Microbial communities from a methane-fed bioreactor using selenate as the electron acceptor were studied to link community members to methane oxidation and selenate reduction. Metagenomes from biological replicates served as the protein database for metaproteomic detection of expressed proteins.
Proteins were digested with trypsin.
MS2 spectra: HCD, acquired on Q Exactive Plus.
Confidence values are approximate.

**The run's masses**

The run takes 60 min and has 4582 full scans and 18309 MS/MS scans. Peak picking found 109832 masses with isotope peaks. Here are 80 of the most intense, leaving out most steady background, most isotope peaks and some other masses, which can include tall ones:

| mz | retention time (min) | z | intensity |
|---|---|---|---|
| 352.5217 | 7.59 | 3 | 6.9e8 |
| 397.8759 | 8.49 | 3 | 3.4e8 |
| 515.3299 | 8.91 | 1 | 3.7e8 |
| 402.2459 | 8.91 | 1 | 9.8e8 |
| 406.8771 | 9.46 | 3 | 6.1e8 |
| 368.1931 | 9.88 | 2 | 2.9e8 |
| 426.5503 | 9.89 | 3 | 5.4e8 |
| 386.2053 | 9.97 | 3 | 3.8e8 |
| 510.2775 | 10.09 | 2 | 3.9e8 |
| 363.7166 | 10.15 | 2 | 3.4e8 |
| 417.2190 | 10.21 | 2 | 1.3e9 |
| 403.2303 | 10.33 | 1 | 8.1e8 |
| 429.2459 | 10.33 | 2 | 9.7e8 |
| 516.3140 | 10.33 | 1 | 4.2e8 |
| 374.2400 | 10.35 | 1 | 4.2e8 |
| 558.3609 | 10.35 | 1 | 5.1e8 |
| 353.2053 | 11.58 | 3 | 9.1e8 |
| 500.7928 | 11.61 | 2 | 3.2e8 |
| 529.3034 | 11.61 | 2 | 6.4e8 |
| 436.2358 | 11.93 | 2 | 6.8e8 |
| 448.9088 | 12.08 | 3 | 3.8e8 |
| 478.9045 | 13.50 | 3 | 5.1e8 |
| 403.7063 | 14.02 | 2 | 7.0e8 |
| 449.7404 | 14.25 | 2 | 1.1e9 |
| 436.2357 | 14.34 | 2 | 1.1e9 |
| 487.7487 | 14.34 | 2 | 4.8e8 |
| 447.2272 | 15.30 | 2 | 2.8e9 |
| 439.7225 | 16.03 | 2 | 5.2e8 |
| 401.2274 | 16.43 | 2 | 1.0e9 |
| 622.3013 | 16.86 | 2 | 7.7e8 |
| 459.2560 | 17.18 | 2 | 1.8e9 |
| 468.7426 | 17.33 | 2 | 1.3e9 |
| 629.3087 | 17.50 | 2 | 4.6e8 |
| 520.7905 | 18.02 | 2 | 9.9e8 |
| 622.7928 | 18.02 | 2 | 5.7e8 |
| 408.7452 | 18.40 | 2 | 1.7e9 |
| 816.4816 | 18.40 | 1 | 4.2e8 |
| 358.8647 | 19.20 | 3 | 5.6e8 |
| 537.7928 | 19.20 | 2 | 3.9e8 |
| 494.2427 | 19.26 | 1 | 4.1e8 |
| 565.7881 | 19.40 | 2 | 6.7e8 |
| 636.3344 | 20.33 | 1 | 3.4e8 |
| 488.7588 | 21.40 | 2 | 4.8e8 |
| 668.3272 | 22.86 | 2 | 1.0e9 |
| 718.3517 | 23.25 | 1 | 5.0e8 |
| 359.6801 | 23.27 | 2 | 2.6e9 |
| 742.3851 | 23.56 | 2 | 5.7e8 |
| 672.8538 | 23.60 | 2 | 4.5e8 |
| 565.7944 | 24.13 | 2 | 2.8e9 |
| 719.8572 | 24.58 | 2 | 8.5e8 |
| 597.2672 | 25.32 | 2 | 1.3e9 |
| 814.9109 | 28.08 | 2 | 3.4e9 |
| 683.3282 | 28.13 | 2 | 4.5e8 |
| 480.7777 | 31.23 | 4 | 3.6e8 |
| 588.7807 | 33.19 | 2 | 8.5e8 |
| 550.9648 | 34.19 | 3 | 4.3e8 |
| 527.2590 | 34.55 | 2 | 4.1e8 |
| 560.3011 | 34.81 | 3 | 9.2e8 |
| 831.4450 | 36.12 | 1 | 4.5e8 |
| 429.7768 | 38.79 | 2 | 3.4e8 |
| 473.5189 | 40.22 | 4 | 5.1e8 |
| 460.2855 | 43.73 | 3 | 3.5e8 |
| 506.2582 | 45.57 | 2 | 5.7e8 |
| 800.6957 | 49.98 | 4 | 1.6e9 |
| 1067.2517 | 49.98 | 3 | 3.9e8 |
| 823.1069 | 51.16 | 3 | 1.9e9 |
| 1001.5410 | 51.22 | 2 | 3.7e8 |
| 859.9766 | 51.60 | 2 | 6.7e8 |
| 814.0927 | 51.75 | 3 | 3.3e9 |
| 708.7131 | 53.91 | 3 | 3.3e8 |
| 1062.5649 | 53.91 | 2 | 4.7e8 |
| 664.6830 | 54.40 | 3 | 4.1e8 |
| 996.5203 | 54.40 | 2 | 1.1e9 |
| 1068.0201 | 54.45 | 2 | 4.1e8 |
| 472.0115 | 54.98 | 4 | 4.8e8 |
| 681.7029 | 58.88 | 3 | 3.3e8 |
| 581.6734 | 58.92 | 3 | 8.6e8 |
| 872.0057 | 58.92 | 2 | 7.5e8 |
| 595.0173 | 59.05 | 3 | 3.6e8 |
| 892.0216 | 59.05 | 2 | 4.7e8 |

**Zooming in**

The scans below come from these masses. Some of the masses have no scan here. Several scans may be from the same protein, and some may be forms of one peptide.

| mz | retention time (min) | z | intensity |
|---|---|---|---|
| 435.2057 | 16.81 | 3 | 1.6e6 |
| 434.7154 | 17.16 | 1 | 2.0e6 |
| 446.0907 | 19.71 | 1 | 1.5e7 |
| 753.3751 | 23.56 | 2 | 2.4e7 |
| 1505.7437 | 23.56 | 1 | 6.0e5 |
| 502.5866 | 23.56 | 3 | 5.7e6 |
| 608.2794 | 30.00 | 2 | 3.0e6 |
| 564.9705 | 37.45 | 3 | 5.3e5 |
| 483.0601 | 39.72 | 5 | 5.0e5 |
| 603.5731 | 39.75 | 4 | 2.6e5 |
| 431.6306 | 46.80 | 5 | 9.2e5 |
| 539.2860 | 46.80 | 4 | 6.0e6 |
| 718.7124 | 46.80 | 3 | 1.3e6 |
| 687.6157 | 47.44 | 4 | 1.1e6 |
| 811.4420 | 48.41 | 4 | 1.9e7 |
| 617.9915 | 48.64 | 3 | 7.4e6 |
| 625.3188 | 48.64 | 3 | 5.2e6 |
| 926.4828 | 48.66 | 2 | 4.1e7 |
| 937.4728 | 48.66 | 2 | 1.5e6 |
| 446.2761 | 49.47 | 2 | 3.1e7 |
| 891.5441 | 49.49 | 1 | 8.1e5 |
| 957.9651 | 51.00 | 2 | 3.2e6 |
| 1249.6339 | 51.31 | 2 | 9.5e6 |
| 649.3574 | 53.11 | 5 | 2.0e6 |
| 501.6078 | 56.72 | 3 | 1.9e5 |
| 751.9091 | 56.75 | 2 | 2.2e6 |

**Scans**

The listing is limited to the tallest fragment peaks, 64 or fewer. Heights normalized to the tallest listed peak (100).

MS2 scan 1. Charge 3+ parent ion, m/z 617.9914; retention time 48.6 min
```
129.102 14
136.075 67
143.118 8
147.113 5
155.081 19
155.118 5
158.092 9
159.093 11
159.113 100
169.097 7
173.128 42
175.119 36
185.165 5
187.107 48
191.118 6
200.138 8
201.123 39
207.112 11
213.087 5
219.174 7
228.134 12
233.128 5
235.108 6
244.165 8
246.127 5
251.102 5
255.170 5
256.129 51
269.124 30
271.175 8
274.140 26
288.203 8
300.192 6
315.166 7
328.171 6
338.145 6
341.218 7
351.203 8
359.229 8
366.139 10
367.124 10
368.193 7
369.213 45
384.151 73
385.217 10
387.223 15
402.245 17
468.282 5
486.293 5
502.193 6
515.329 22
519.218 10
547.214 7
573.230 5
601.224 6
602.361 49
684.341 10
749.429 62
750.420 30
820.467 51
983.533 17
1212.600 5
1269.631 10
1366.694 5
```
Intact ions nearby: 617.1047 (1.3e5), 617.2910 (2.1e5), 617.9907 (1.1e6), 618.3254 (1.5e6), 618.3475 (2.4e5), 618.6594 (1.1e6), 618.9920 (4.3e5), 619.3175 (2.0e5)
Peak assignments:
175.12,y1
288.20,y2
402.25,y3
515.33,y4
602.36,y5
749.43,y6
820.47,y7
983.53,y8
1212.60,y10
1269.63,y11
187.11,b2
274.14,b3
387.22,b4
486.29,b5
158.09,y1-NH3
271.18,y2-NH3
385.22,y3-NH3
169.10,b2-H2O
256.13,b3-H2O
369.21,b4-H2O
468.28,b5-H2O
159.11,a2
359.23,a4
155.08,internal PG
173.13,internal SL-CO
200.14,internal IN-CO
201.12,internal SL
207.11,internal YA-CO
228.13,internal IN
235.11,internal YA
269.12,internal PGN
300.19,internal VSL
315.17,internal SIN
341.22,internal INL
368.19,internal VPGN
384.15,internal PGND
547.21,internal PGNDY
136.08,Imm-Y
Interpretation: SVSLVPGNDYAFSINLR
ID confidence: very high

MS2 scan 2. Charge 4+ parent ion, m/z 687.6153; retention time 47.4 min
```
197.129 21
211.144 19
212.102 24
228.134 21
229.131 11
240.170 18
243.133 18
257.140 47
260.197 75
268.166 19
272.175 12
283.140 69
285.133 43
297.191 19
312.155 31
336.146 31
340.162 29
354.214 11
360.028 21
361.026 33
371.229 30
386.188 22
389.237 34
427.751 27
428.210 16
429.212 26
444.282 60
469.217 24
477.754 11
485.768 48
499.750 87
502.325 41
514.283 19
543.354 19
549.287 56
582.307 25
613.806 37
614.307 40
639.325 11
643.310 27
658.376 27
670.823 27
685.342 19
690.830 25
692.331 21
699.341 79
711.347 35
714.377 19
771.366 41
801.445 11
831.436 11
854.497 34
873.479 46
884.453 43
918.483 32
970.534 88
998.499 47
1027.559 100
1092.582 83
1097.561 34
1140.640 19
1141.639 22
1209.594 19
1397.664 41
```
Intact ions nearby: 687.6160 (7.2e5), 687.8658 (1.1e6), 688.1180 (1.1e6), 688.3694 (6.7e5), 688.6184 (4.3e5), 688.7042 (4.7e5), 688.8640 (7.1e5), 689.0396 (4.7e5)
Peak assignments:
260.20,y2
389.24,y3
502.33,y4
873.48,y7
970.53,y8
485.77,y8++
1027.56,y9
514.28,y9++
1140.64,y10
884.45,b7
998.50,b8
499.75,b8++
1097.56,b9
549.29,b9++
613.81,b10++
670.82,b12++
1397.66,b13
699.34,b13++
371.23,y3-H2O
639.33,b5-H2O
1209.59,b10-NH3
690.83,b13-NH3++
211.14,internal PI
212.10,internal GGP
228.13,internal QV
243.13,internal IE
268.17,internal GPI
283.14,internal PGQ
340.16,internal GPGQ
429.21,internal WIE
469.22,internal PGQW
711.35,internal PGQWIE
614.31,b10++ iso1
1141.64,y10 iso1
Interpretation: (+26.02)-WHVHAQVNVEGGGPIIGPGQWIEIK
ID confidence: moderate

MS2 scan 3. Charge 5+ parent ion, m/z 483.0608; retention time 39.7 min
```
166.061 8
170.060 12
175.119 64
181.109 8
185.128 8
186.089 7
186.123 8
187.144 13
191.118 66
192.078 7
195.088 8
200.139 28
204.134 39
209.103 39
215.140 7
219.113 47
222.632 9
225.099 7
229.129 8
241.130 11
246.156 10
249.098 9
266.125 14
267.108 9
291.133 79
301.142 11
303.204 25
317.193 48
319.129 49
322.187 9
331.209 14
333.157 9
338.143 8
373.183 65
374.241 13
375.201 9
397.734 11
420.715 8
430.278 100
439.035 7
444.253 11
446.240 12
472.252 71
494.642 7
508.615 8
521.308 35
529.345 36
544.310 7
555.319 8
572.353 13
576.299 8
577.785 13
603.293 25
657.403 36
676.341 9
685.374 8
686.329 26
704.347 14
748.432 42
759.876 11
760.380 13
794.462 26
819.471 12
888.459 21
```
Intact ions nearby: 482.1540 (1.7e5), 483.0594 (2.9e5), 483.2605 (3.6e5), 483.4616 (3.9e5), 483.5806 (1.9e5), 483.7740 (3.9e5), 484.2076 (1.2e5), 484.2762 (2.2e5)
Peak assignments:
175.12,y1
246.16,y2
317.19,y3
430.28,y4
529.35,y5
657.40,y6
794.46,y7
397.73,y7++
544.31,y10++
508.62,y14+++
373.18,b3
472.25,b4
603.29,b5
704.35,b6
888.46,b8
577.79,b10++
759.88,b14++
229.13,y2-NH3
685.37,y13-NH3++
241.13,b2-NH3
686.33,b6-H2O
444.25,a4
676.34,a6
181.11,internal AH-CO
185.13,internal LA
187.14,internal TL-CO
195.09,internal GH
209.10,internal AH
215.14,internal TL
249.10,internal HE-H2O
266.13,internal HQ
267.11,internal HE
322.19,internal LAH
338.14,internal AHE
760.38,b14++ iso1
Interpretation: TRDVMTLAHELGHGVHQVLAAR
ID confidence: very high

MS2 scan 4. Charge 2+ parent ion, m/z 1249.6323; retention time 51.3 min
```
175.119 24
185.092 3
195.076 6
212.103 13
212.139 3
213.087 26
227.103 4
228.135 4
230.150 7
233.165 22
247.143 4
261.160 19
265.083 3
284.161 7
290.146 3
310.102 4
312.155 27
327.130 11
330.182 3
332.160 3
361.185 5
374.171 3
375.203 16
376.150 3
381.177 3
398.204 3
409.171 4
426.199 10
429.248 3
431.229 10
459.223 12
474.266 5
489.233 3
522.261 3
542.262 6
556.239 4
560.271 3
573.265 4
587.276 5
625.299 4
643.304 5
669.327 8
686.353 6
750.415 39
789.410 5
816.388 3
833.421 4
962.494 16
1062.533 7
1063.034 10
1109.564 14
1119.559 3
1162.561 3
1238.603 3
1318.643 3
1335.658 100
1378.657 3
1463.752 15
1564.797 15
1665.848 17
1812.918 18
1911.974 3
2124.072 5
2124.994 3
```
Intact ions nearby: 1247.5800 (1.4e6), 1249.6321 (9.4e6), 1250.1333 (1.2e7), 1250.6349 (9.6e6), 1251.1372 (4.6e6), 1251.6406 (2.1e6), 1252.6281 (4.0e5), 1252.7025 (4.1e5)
Peak assignments: none made
Interpretation: unknown

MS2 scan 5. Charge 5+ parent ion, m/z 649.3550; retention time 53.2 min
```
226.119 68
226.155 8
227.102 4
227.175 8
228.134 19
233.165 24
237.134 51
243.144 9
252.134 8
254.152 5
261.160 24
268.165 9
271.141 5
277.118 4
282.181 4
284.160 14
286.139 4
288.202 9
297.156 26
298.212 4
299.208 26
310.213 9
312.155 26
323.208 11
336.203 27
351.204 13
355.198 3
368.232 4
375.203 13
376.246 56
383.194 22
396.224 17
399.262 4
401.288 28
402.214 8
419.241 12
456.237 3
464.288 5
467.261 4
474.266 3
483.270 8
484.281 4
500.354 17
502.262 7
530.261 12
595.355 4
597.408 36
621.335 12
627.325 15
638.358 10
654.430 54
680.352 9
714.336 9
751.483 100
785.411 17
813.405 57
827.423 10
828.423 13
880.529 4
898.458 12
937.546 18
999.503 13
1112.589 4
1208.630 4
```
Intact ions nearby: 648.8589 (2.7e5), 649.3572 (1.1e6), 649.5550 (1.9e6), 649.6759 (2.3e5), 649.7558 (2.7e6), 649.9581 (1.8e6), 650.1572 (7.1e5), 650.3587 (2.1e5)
Peak assignments:
288.20,y2
401.29,y3
500.35,y4
597.41,y5
299.21,y5++
654.43,y6
751.48,y7
376.25,y7++
880.53,y8
937.55,y9
252.13,internal PGP
254.15,internal GPV
297.16,internal PQA
310.21,internal PVL
351.20,internal PGPV
375.20,internal FLN
396.22,internal PQAV
464.29,internal PGPVL
467.26,internal PQAVA
Interpretation: IHVFSAWPQAVANPRVSFLNAGEPGPVLVR(+14.02)
ID confidence: low

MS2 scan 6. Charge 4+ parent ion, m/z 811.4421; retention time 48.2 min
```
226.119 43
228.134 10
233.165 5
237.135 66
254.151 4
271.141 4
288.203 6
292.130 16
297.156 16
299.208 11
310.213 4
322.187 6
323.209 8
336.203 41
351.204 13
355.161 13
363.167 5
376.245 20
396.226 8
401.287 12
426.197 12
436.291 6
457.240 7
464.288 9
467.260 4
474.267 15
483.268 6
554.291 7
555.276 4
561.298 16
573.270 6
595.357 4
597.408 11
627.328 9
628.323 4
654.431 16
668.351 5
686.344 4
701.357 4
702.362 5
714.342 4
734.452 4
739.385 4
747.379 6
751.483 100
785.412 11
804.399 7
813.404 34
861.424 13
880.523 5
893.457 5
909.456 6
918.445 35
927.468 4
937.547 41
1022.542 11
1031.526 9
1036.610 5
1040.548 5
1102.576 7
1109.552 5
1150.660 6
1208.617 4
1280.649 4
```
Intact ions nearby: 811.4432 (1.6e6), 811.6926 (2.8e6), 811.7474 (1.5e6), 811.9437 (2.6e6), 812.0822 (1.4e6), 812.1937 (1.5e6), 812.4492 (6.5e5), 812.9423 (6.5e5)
Peak assignments:
288.20,y2
401.29,y3
597.41,y5
299.21,y5++
654.43,y6
751.48,y7
376.25,y7++
880.52,y8
937.55,y9
734.45,y7-NH3
702.36,b13-H2O++
254.15,internal GPV
297.16,internal PQA
310.21,internal PVL
351.20,internal PGPV
355.16,internal AGEP
396.23,internal PQAV
464.29,internal PGPVL
467.26,internal PQAVA
Interpretation: IHVFSAWPQAVANPRVSFLNAGEPGPVLVR(+14.02)
ID confidence: low

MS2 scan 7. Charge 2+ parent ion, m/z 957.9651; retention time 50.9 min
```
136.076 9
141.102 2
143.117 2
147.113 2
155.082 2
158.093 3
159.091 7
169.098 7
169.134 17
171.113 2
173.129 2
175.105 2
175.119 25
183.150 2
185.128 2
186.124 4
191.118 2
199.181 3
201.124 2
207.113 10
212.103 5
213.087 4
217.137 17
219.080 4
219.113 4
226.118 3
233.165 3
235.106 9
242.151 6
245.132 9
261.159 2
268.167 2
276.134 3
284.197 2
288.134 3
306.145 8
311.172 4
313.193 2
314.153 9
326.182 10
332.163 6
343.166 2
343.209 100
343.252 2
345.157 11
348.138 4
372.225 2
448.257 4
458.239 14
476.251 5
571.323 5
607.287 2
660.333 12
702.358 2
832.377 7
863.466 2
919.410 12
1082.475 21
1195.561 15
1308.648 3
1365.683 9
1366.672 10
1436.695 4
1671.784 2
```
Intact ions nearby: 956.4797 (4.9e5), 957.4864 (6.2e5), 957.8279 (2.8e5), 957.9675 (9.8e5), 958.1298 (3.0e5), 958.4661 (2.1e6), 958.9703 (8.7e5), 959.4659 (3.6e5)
Peak assignments:
175.12,y1
343.21,y3
458.24,y4
660.33,y6
832.38,y8
919.41,y9
1082.48,y10
1195.56,y11
1308.65,y12
1365.68,y13
1436.70,y14
245.13,b2
332.16,b3
607.29,b6
158.09,y1-NH3
326.18,y3-NH3
314.15,b3-H2O
702.36,b7-H2O
217.14,a2
141.10,internal PA-CO
143.12,internal GL-CO
169.10,internal PA
171.11,internal GL
191.12,internal FA-CO
207.11,internal SF-CO
213.09,internal DP
219.08,internal MS
219.11,internal FA
235.11,internal SF
242.15,internal AGL
276.13,internal FAG
284.20,internal GLL
288.13,internal SFA-H2O
306.15,internal SFA
136.08,Imm-Y
Interpretation: LMSFAGLLYSGDTTDPAR
ID confidence: very high

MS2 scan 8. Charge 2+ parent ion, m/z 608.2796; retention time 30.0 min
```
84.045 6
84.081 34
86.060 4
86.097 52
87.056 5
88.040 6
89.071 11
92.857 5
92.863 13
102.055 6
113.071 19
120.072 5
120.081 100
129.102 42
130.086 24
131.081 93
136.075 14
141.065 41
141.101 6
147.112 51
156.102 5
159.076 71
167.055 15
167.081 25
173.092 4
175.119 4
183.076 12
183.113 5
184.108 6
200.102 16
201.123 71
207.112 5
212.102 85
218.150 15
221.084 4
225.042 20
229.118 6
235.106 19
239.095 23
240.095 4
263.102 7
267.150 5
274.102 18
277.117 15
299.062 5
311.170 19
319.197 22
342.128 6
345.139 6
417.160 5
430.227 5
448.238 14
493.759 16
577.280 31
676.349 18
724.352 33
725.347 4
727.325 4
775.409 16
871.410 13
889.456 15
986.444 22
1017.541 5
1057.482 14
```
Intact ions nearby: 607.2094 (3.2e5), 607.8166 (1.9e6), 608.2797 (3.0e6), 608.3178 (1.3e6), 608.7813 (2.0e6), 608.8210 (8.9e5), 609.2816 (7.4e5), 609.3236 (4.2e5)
Peak assignments:
147.11,y1
218.15,y2
319.20,y3
448.24,y4
577.28,y5
724.35,y6
871.41,y7
986.44,y8
1057.48,y9
159.08,b2
345.14,b4
129.10,y1-H2O
130.09,y1-NH3
201.12,y2-NH3
430.23,y4-H2O
141.07,b2-H2O
212.10,b3-H2O
131.08,a2
173.09,internal TA
235.11,internal DF-CO
263.10,internal DF
274.10,internal SAD
277.12,internal FE
84.05,Imm-E-H2O
84.08,Imm-K-NH3
88.04,Imm-D
102.06,Imm-E
120.08,Imm-F
Interpretation: ASADFFEETAK
ID confidence: very high

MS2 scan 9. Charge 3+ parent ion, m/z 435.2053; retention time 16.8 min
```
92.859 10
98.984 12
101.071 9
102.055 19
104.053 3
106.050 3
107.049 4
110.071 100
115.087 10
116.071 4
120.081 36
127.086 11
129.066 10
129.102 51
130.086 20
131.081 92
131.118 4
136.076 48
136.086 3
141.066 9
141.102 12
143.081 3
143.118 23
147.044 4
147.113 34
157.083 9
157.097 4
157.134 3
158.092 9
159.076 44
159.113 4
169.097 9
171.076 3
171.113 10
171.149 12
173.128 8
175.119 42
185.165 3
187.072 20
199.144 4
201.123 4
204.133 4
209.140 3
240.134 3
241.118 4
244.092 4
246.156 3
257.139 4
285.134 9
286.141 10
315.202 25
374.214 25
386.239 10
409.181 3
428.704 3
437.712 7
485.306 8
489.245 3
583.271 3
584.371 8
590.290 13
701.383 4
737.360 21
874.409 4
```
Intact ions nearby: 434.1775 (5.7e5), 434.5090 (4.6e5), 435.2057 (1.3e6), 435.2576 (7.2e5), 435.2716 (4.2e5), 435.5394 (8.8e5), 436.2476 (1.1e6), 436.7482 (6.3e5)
Peak assignments:
175.12,y1
246.16,y2
374.21,y4
489.25,y5
590.29,y6
737.36,y7
874.41,y8
437.71,y8++
159.08,b2
158.09,y1-NH3
428.70,y8-H2O++
141.07,b2-H2O
131.08,a2
101.07,internal AG-CO
129.07,internal AG
129.10,internal GV-CO
157.10,internal GV
187.07,internal AD
244.09,internal ADG
257.14,internal HF-CO
285.13,internal HF
409.18,internal DGVH
110.07,Imm-H
120.08,Imm-F
Interpretation: SADGVHFTDAGAR
ID confidence: very high

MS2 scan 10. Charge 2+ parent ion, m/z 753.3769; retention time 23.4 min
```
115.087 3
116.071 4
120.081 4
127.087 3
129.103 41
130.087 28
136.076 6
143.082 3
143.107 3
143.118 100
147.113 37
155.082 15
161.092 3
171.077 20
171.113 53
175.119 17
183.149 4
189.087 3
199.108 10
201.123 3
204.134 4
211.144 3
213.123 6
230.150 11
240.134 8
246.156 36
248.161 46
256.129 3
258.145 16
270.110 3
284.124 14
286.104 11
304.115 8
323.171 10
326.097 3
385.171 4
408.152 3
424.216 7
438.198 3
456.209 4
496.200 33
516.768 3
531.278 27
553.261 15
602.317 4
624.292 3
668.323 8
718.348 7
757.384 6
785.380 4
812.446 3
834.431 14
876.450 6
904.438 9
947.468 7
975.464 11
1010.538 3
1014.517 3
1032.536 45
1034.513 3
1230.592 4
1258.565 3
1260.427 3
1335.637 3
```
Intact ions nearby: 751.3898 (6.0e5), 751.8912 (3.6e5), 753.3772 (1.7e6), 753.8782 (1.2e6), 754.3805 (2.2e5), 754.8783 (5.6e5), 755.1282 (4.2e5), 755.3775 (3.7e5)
Peak assignments:
147.11,y1
248.16,y2
531.28,y5
602.32,y6
812.45,y8
1335.64,y13
668.32,y13++
171.11,b2
258.15,b3
496.20,b5
904.44,b9
975.46,b10
129.10,y1-H2O
130.09,y1-NH3
1230.59,y12-H2O
240.13,b3-H2O
143.12,a2
230.15,a3
127.09,internal PG-CO
155.08,internal PG
161.09,internal ST-CO
171.08,internal ST-H2O
183.15,internal PI-CO
189.09,internal ST
199.11,internal PT
201.12,internal LS
211.14,internal PI
284.12,internal PGE
326.10,internal STD(+21.98)
385.17,internal PGET
Interpretation: GLSTDPTPIAPGETK, carrying a sodium ion in place of a proton (+21.982 Da) at an undetermined site
ID confidence: high

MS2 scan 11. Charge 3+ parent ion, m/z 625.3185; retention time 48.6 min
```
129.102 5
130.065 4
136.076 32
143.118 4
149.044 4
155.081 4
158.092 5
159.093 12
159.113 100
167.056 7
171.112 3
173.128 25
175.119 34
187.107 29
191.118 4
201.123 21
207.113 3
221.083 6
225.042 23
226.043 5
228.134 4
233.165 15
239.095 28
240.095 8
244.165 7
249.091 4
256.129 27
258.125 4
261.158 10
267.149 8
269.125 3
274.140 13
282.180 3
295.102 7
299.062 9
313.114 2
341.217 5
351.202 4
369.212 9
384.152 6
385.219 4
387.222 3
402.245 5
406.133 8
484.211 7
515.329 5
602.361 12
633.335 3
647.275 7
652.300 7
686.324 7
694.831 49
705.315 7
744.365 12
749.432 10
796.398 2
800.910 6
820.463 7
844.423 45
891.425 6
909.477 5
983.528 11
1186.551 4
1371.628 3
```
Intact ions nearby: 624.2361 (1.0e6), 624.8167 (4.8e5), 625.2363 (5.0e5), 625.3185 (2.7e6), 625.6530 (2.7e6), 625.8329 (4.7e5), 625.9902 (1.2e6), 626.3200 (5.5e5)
Compared with scan 1, this peptide measures about 21.98 Da heavier. Shared peaks include scan 1's b4, y1, y3, y4, y5, y6, y7 and y8.
Peak assignments:
175.12,y1
402.25,y3
515.33,y4
602.36,y5
749.43,y6
820.46,y7
983.53,y8
694.83,y12++
744.37,y13++
800.91,y14++
844.42,y15++
187.11,b2
274.14,b3
387.22,b4
891.43,b9
158.09,y1-NH3
385.22,y3-NH3
1371.63,y12-NH3
686.32,y12-NH3++
256.13,b3-H2O
369.21,b4-H2O
159.11,a2
155.08,internal PG
173.13,internal SL-CO
201.12,internal SL
228.13,internal IN
269.13,internal PGN
341.22,internal INL
406.13,internal PGND(+21.98)
136.08,Imm-Y
Interpretation: SVSLVPGNDYAFSINLR, carrying a sodium ion in place of a proton (+21.982 Da) at an undetermined site
ID confidence: high

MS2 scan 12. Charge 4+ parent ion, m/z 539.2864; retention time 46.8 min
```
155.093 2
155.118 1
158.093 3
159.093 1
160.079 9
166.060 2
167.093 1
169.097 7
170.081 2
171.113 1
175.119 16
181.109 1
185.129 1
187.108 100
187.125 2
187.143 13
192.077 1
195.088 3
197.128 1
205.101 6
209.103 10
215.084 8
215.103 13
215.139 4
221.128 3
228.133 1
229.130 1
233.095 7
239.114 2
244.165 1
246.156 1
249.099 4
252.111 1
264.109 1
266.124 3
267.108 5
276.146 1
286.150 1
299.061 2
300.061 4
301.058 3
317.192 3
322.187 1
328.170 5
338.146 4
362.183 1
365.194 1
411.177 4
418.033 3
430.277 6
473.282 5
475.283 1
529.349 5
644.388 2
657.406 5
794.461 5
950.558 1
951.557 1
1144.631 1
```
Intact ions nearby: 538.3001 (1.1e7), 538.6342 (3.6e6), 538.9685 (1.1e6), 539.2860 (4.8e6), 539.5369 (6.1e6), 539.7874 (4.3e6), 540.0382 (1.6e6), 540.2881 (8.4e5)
Against scan 3, this peptide measures about 257.15 Da lighter. Shared peaks include that scan's y1, y2, y3, y4, y5, y6 and y7. Shifted by that mass: scan 3's b4 to 215.10 (b2 here).
Peak assignments:
175.12,y1
246.16,y2
317.19,y3
430.28,y4
529.35,y5
657.41,y6
794.46,y7
950.56,y9
1144.63,y11
215.10,b2
158.09,y1-NH3
229.13,y2-NH3
187.11,a2
167.09,internal GH-CO
171.11,internal LG
181.11,internal AH-CO
185.13,internal LA
187.14,internal TL-CO
195.09,internal GH
197.13,internal TL-H2O
205.10,internal MT-CO
209.10,internal AH
215.08,internal MT-H2O
215.14,internal TL
228.13,internal QV
233.10,internal MT
239.11,internal HE-CO
249.10,internal HE-H2O
252.11,internal GHG
266.12,internal HQ
267.11,internal HE
322.19,internal LAH
338.15,internal AHE
365.19,internal VHQ
951.56,y9 iso1
Interpretation: DVMTLAHELGHGVHQVLAAR
ID confidence: very high

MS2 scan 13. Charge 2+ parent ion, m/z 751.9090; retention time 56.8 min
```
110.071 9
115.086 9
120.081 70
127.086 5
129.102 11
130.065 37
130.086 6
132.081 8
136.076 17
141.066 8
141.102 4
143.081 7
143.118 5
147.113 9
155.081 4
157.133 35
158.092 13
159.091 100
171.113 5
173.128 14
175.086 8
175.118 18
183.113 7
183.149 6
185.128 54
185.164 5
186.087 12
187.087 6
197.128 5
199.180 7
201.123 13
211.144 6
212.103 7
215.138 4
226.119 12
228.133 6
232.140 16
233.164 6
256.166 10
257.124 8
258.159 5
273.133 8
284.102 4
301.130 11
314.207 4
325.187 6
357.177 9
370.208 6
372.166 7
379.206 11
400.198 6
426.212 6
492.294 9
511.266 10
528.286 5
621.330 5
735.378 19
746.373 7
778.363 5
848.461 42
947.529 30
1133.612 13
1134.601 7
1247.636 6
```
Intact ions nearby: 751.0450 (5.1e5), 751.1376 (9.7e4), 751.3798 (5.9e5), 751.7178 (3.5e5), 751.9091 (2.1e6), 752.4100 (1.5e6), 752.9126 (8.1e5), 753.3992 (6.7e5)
Peak assignments:
175.12,y1
232.14,y2
379.21,y3
492.29,y4
621.33,y5
735.38,y6
848.46,y7
947.53,y8
1133.61,y9
185.13,b2
256.17,b3
370.21,b4
158.09,y1-NH3
157.13,a2
115.09,internal AA-CO
143.08,internal AA
186.09,internal AN
228.13,internal IN
257.12,internal AAN
273.13,internal NW-CO
301.13,internal NW
357.18,internal INE
372.17,internal ANW
400.20,internal NWV
120.08,Imm-F
159.09,Imm-W
Interpretation: LAANWVINELFGR
ID confidence: very high

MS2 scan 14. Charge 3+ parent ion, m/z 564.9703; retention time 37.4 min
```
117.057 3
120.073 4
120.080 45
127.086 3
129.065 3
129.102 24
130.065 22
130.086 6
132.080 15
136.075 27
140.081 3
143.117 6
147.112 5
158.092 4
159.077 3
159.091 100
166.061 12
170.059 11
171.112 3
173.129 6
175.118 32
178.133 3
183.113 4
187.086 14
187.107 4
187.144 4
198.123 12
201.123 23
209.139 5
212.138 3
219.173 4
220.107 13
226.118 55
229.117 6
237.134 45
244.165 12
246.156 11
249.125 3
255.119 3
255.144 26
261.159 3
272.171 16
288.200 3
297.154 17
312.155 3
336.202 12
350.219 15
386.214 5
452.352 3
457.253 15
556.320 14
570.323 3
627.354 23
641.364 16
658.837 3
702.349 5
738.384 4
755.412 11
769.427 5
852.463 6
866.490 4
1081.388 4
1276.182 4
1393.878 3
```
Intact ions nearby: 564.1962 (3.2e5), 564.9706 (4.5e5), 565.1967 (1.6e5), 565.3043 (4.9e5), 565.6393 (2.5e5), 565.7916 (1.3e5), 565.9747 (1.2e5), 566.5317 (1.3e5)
Peak assignments:
175.12,y1
272.17,y2
386.21,y3
457.25,y4
556.32,y5
627.35,y6
755.41,y7
852.46,y8
350.22,b3
158.09,y1-NH3
255.14,y2-NH3
738.38,y7-NH3
143.12,internal AV-CO
159.08,internal SA
171.11,internal AV
198.12,internal PQ-CO
209.14,internal HV-CO
226.12,internal PQ
237.13,internal HV
297.15,internal PQA
120.08,Imm-F
159.09,Imm-W
Interpretation: IHVFSAWPQAVANPR
ID confidence: very high

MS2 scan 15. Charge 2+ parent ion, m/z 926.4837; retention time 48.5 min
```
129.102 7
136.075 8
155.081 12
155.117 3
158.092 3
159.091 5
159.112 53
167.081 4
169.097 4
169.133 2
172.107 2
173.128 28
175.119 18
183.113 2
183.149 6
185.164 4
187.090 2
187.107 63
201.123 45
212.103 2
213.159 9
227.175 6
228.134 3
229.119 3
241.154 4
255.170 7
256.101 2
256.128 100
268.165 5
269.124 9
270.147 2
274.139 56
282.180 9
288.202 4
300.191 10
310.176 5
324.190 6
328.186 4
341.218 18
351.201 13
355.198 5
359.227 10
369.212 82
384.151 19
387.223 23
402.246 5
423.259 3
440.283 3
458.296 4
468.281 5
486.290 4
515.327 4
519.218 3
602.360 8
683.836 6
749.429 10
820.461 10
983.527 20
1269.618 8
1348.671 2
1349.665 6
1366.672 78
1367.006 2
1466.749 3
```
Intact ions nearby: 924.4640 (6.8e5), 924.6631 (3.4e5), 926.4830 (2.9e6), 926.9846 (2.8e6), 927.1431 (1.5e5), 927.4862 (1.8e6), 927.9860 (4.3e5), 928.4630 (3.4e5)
The same neutral mass as scan 1, in a different charge state and at about the same time. Recurring here: scan 1's y2, y3, y4, y5, y6, y7, y8 and y11.
Peak assignments:
175.12,y1
288.20,y2
402.25,y3
515.33,y4
602.36,y5
749.43,y6
820.46,y7
983.53,y8
1269.62,y11
1366.67,y12
683.84,y12++
187.11,b2
274.14,b3
387.22,b4
486.29,b5
158.09,y1-NH3
1348.67,y12-H2O
169.10,b2-H2O
256.13,b3-H2O
369.21,b4-H2O
468.28,b5-H2O
159.11,a2
359.23,a4
458.30,a5
155.08,internal PG
173.13,internal SL-CO
183.11,internal SL-H2O
185.16,internal LV-CO
201.12,internal SL
213.16,internal LV
228.13,internal IN
269.12,internal PGN
282.18,internal VSL-H2O
300.19,internal VSL
341.22,internal INL
384.15,internal PGND
136.08,Imm-Y
Interpretation: SVSLVPGNDYAFSINLR
ID confidence: very high

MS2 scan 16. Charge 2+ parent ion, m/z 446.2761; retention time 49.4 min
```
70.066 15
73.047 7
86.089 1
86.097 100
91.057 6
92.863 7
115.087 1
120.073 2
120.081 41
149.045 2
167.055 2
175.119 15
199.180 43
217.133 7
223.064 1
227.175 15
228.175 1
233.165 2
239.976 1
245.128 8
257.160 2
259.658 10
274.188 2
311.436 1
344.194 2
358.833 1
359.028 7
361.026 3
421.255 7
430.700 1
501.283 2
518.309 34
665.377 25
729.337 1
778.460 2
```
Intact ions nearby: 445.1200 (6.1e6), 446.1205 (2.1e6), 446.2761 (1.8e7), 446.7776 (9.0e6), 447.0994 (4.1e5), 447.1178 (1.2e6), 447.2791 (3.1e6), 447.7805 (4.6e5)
Peak assignments:
175.12,y1
274.19,y2
421.26,y3
518.31,y4
259.66,y4++
665.38,y5
778.46,y6
227.18,b2
257.16,y2-NH3
501.28,y4-NH3
199.18,a2
217.13,internal FP-CO
245.13,internal FP
344.19,internal PFV
70.07,Imm-P
86.10,Imm-L/I
120.08,Imm-F
228.18,b2 iso1
Interpretation: LLFPFVR
ID confidence: very high

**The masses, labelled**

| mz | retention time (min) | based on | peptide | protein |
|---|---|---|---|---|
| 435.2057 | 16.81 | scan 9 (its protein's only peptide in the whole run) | SADGVHFTDAGAR | DUF459 domain-containing protein (A0ABX6EKN7) (rests on one peptide) |
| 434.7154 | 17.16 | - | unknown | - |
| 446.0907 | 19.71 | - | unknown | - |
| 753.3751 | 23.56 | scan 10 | GLSTDPTPIAPGETK plus a sodium ion in place of a proton (+21.982 Da), site not determined | Methane monooxygenase/ammonia monooxygenase subunit B (A0ABX6EKH0) |
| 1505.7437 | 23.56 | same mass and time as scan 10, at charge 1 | GLSTDPTPIAPGETK plus a sodium ion in place of a proton (+21.982 Da), site not determined | Methane monooxygenase/ammonia monooxygenase subunit B (A0ABX6EKH0) |
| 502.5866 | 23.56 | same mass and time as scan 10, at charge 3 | GLSTDPTPIAPGETK plus a sodium ion in place of a proton (+21.982 Da), site not determined | Methane monooxygenase/ammonia monooxygenase subunit B (A0ABX6EKH0) |
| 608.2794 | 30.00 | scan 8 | ASADFFEETAK | gatB |
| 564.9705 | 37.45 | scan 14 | IHVFSAWPQAVANPR | Methane monooxygenase/ammonia monooxygenase subunit B (A0ABX6EKH0) |
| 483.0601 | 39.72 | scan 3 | TRDVMTLAHELGHGVHQVLAAR | M3 family oligoendopeptidase (A0ABX6EJC2) |
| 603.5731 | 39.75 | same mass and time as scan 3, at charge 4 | TRDVMTLAHELGHGVHQVLAAR | M3 family oligoendopeptidase (A0ABX6EJC2) |
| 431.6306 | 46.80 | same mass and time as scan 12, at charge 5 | DVMTLAHELGHGVHQVLAAR | M3 family oligoendopeptidase (A0ABX6EJC2) |
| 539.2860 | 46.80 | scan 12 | DVMTLAHELGHGVHQVLAAR | M3 family oligoendopeptidase (A0ABX6EJC2) |
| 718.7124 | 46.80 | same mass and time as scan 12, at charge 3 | DVMTLAHELGHGVHQVLAAR | M3 family oligoendopeptidase (A0ABX6EJC2) |
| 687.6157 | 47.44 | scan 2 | (+26.02)-WHVHAQVNVEGGGPIIGPGQWIEIK (uncertain) | Methane monooxygenase/ammonia monooxygenase subunit B (A0ABX6EKH0), if the peptide is right |
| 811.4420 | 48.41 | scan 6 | IHVFSAWPQAVANPRVSFLNAGEPGPVLVR(+14.02) (only a guess) | Methane monooxygenase/ammonia monooxygenase subunit B (A0ABX6EKH0), if the peptide is right |
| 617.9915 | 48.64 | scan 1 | SVSLVPGNDYAFSINLR | Methane monooxygenase/ammonia monooxygenase subunit B (A0ABX6EKH0) |
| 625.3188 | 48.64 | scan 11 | SVSLVPGNDYAFSINLR with a sodium ion in place of a proton (+21.982 Da); the site is not settled | Methane monooxygenase/ammonia monooxygenase subunit B (A0ABX6EKH0) |
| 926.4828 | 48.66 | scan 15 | SVSLVPGNDYAFSINLR | Methane monooxygenase/ammonia monooxygenase subunit B (A0ABX6EKH0) |
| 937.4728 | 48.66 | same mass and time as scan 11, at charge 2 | SVSLVPGNDYAFSINLR plus a sodium ion in place of a proton (+21.982 Da), site not determined | Methane monooxygenase/ammonia monooxygenase subunit B (A0ABX6EKH0) |
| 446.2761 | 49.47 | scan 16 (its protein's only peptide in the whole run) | LLFPFVR | secB (rests on one peptide) |
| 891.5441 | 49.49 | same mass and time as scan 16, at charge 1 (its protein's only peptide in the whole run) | LLFPFVR | secB (rests on one peptide) |
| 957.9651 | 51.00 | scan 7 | LMSFAGLLYSGDTTDPAR | M3 family oligoendopeptidase (A0ABX6EJC2) |
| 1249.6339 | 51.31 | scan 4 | unknown | - |
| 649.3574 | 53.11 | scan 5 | IHVFSAWPQAVANPRVSFLNAGEPGPVLVR(+14.02) (only a guess) | Methane monooxygenase/ammonia monooxygenase subunit B (A0ABX6EKH0), if the peptide is right |
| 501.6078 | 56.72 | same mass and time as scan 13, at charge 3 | LAANWVINELFGR | gatB |
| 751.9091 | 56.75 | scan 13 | LAANWVINELFGR | gatB |

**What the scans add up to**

- Scans 1, 10, 11, 14 and 15: 3 peptides of Methane monooxygenase/ammonia monooxygenase subunit B (F7D13_05015, A0ABX6EKH0, Methylocystis rosea). These scans cover residues 67-81, 109-125 and 347-361 of its 420 residues. Scans 2, 5 and 6 may belong here too.
- Scans 3, 7 and 12: 3 peptides of M3 family oligoendopeptidase (F7D13_13040, A0ABX6EJC2, Methylocystis rosea). These scans cover residues 92-109 and 395-416 of its 612 residues.
- Scans 8 and 13: 2 peptides of Aspartyl/glutamyl-tRNA(Asn/Gln) amidotransferase subunit B (gatB, A0A9W6GV88, Methylocystis echinoides). These scans cover residues 339-349 and 355-367 of its 489 residues.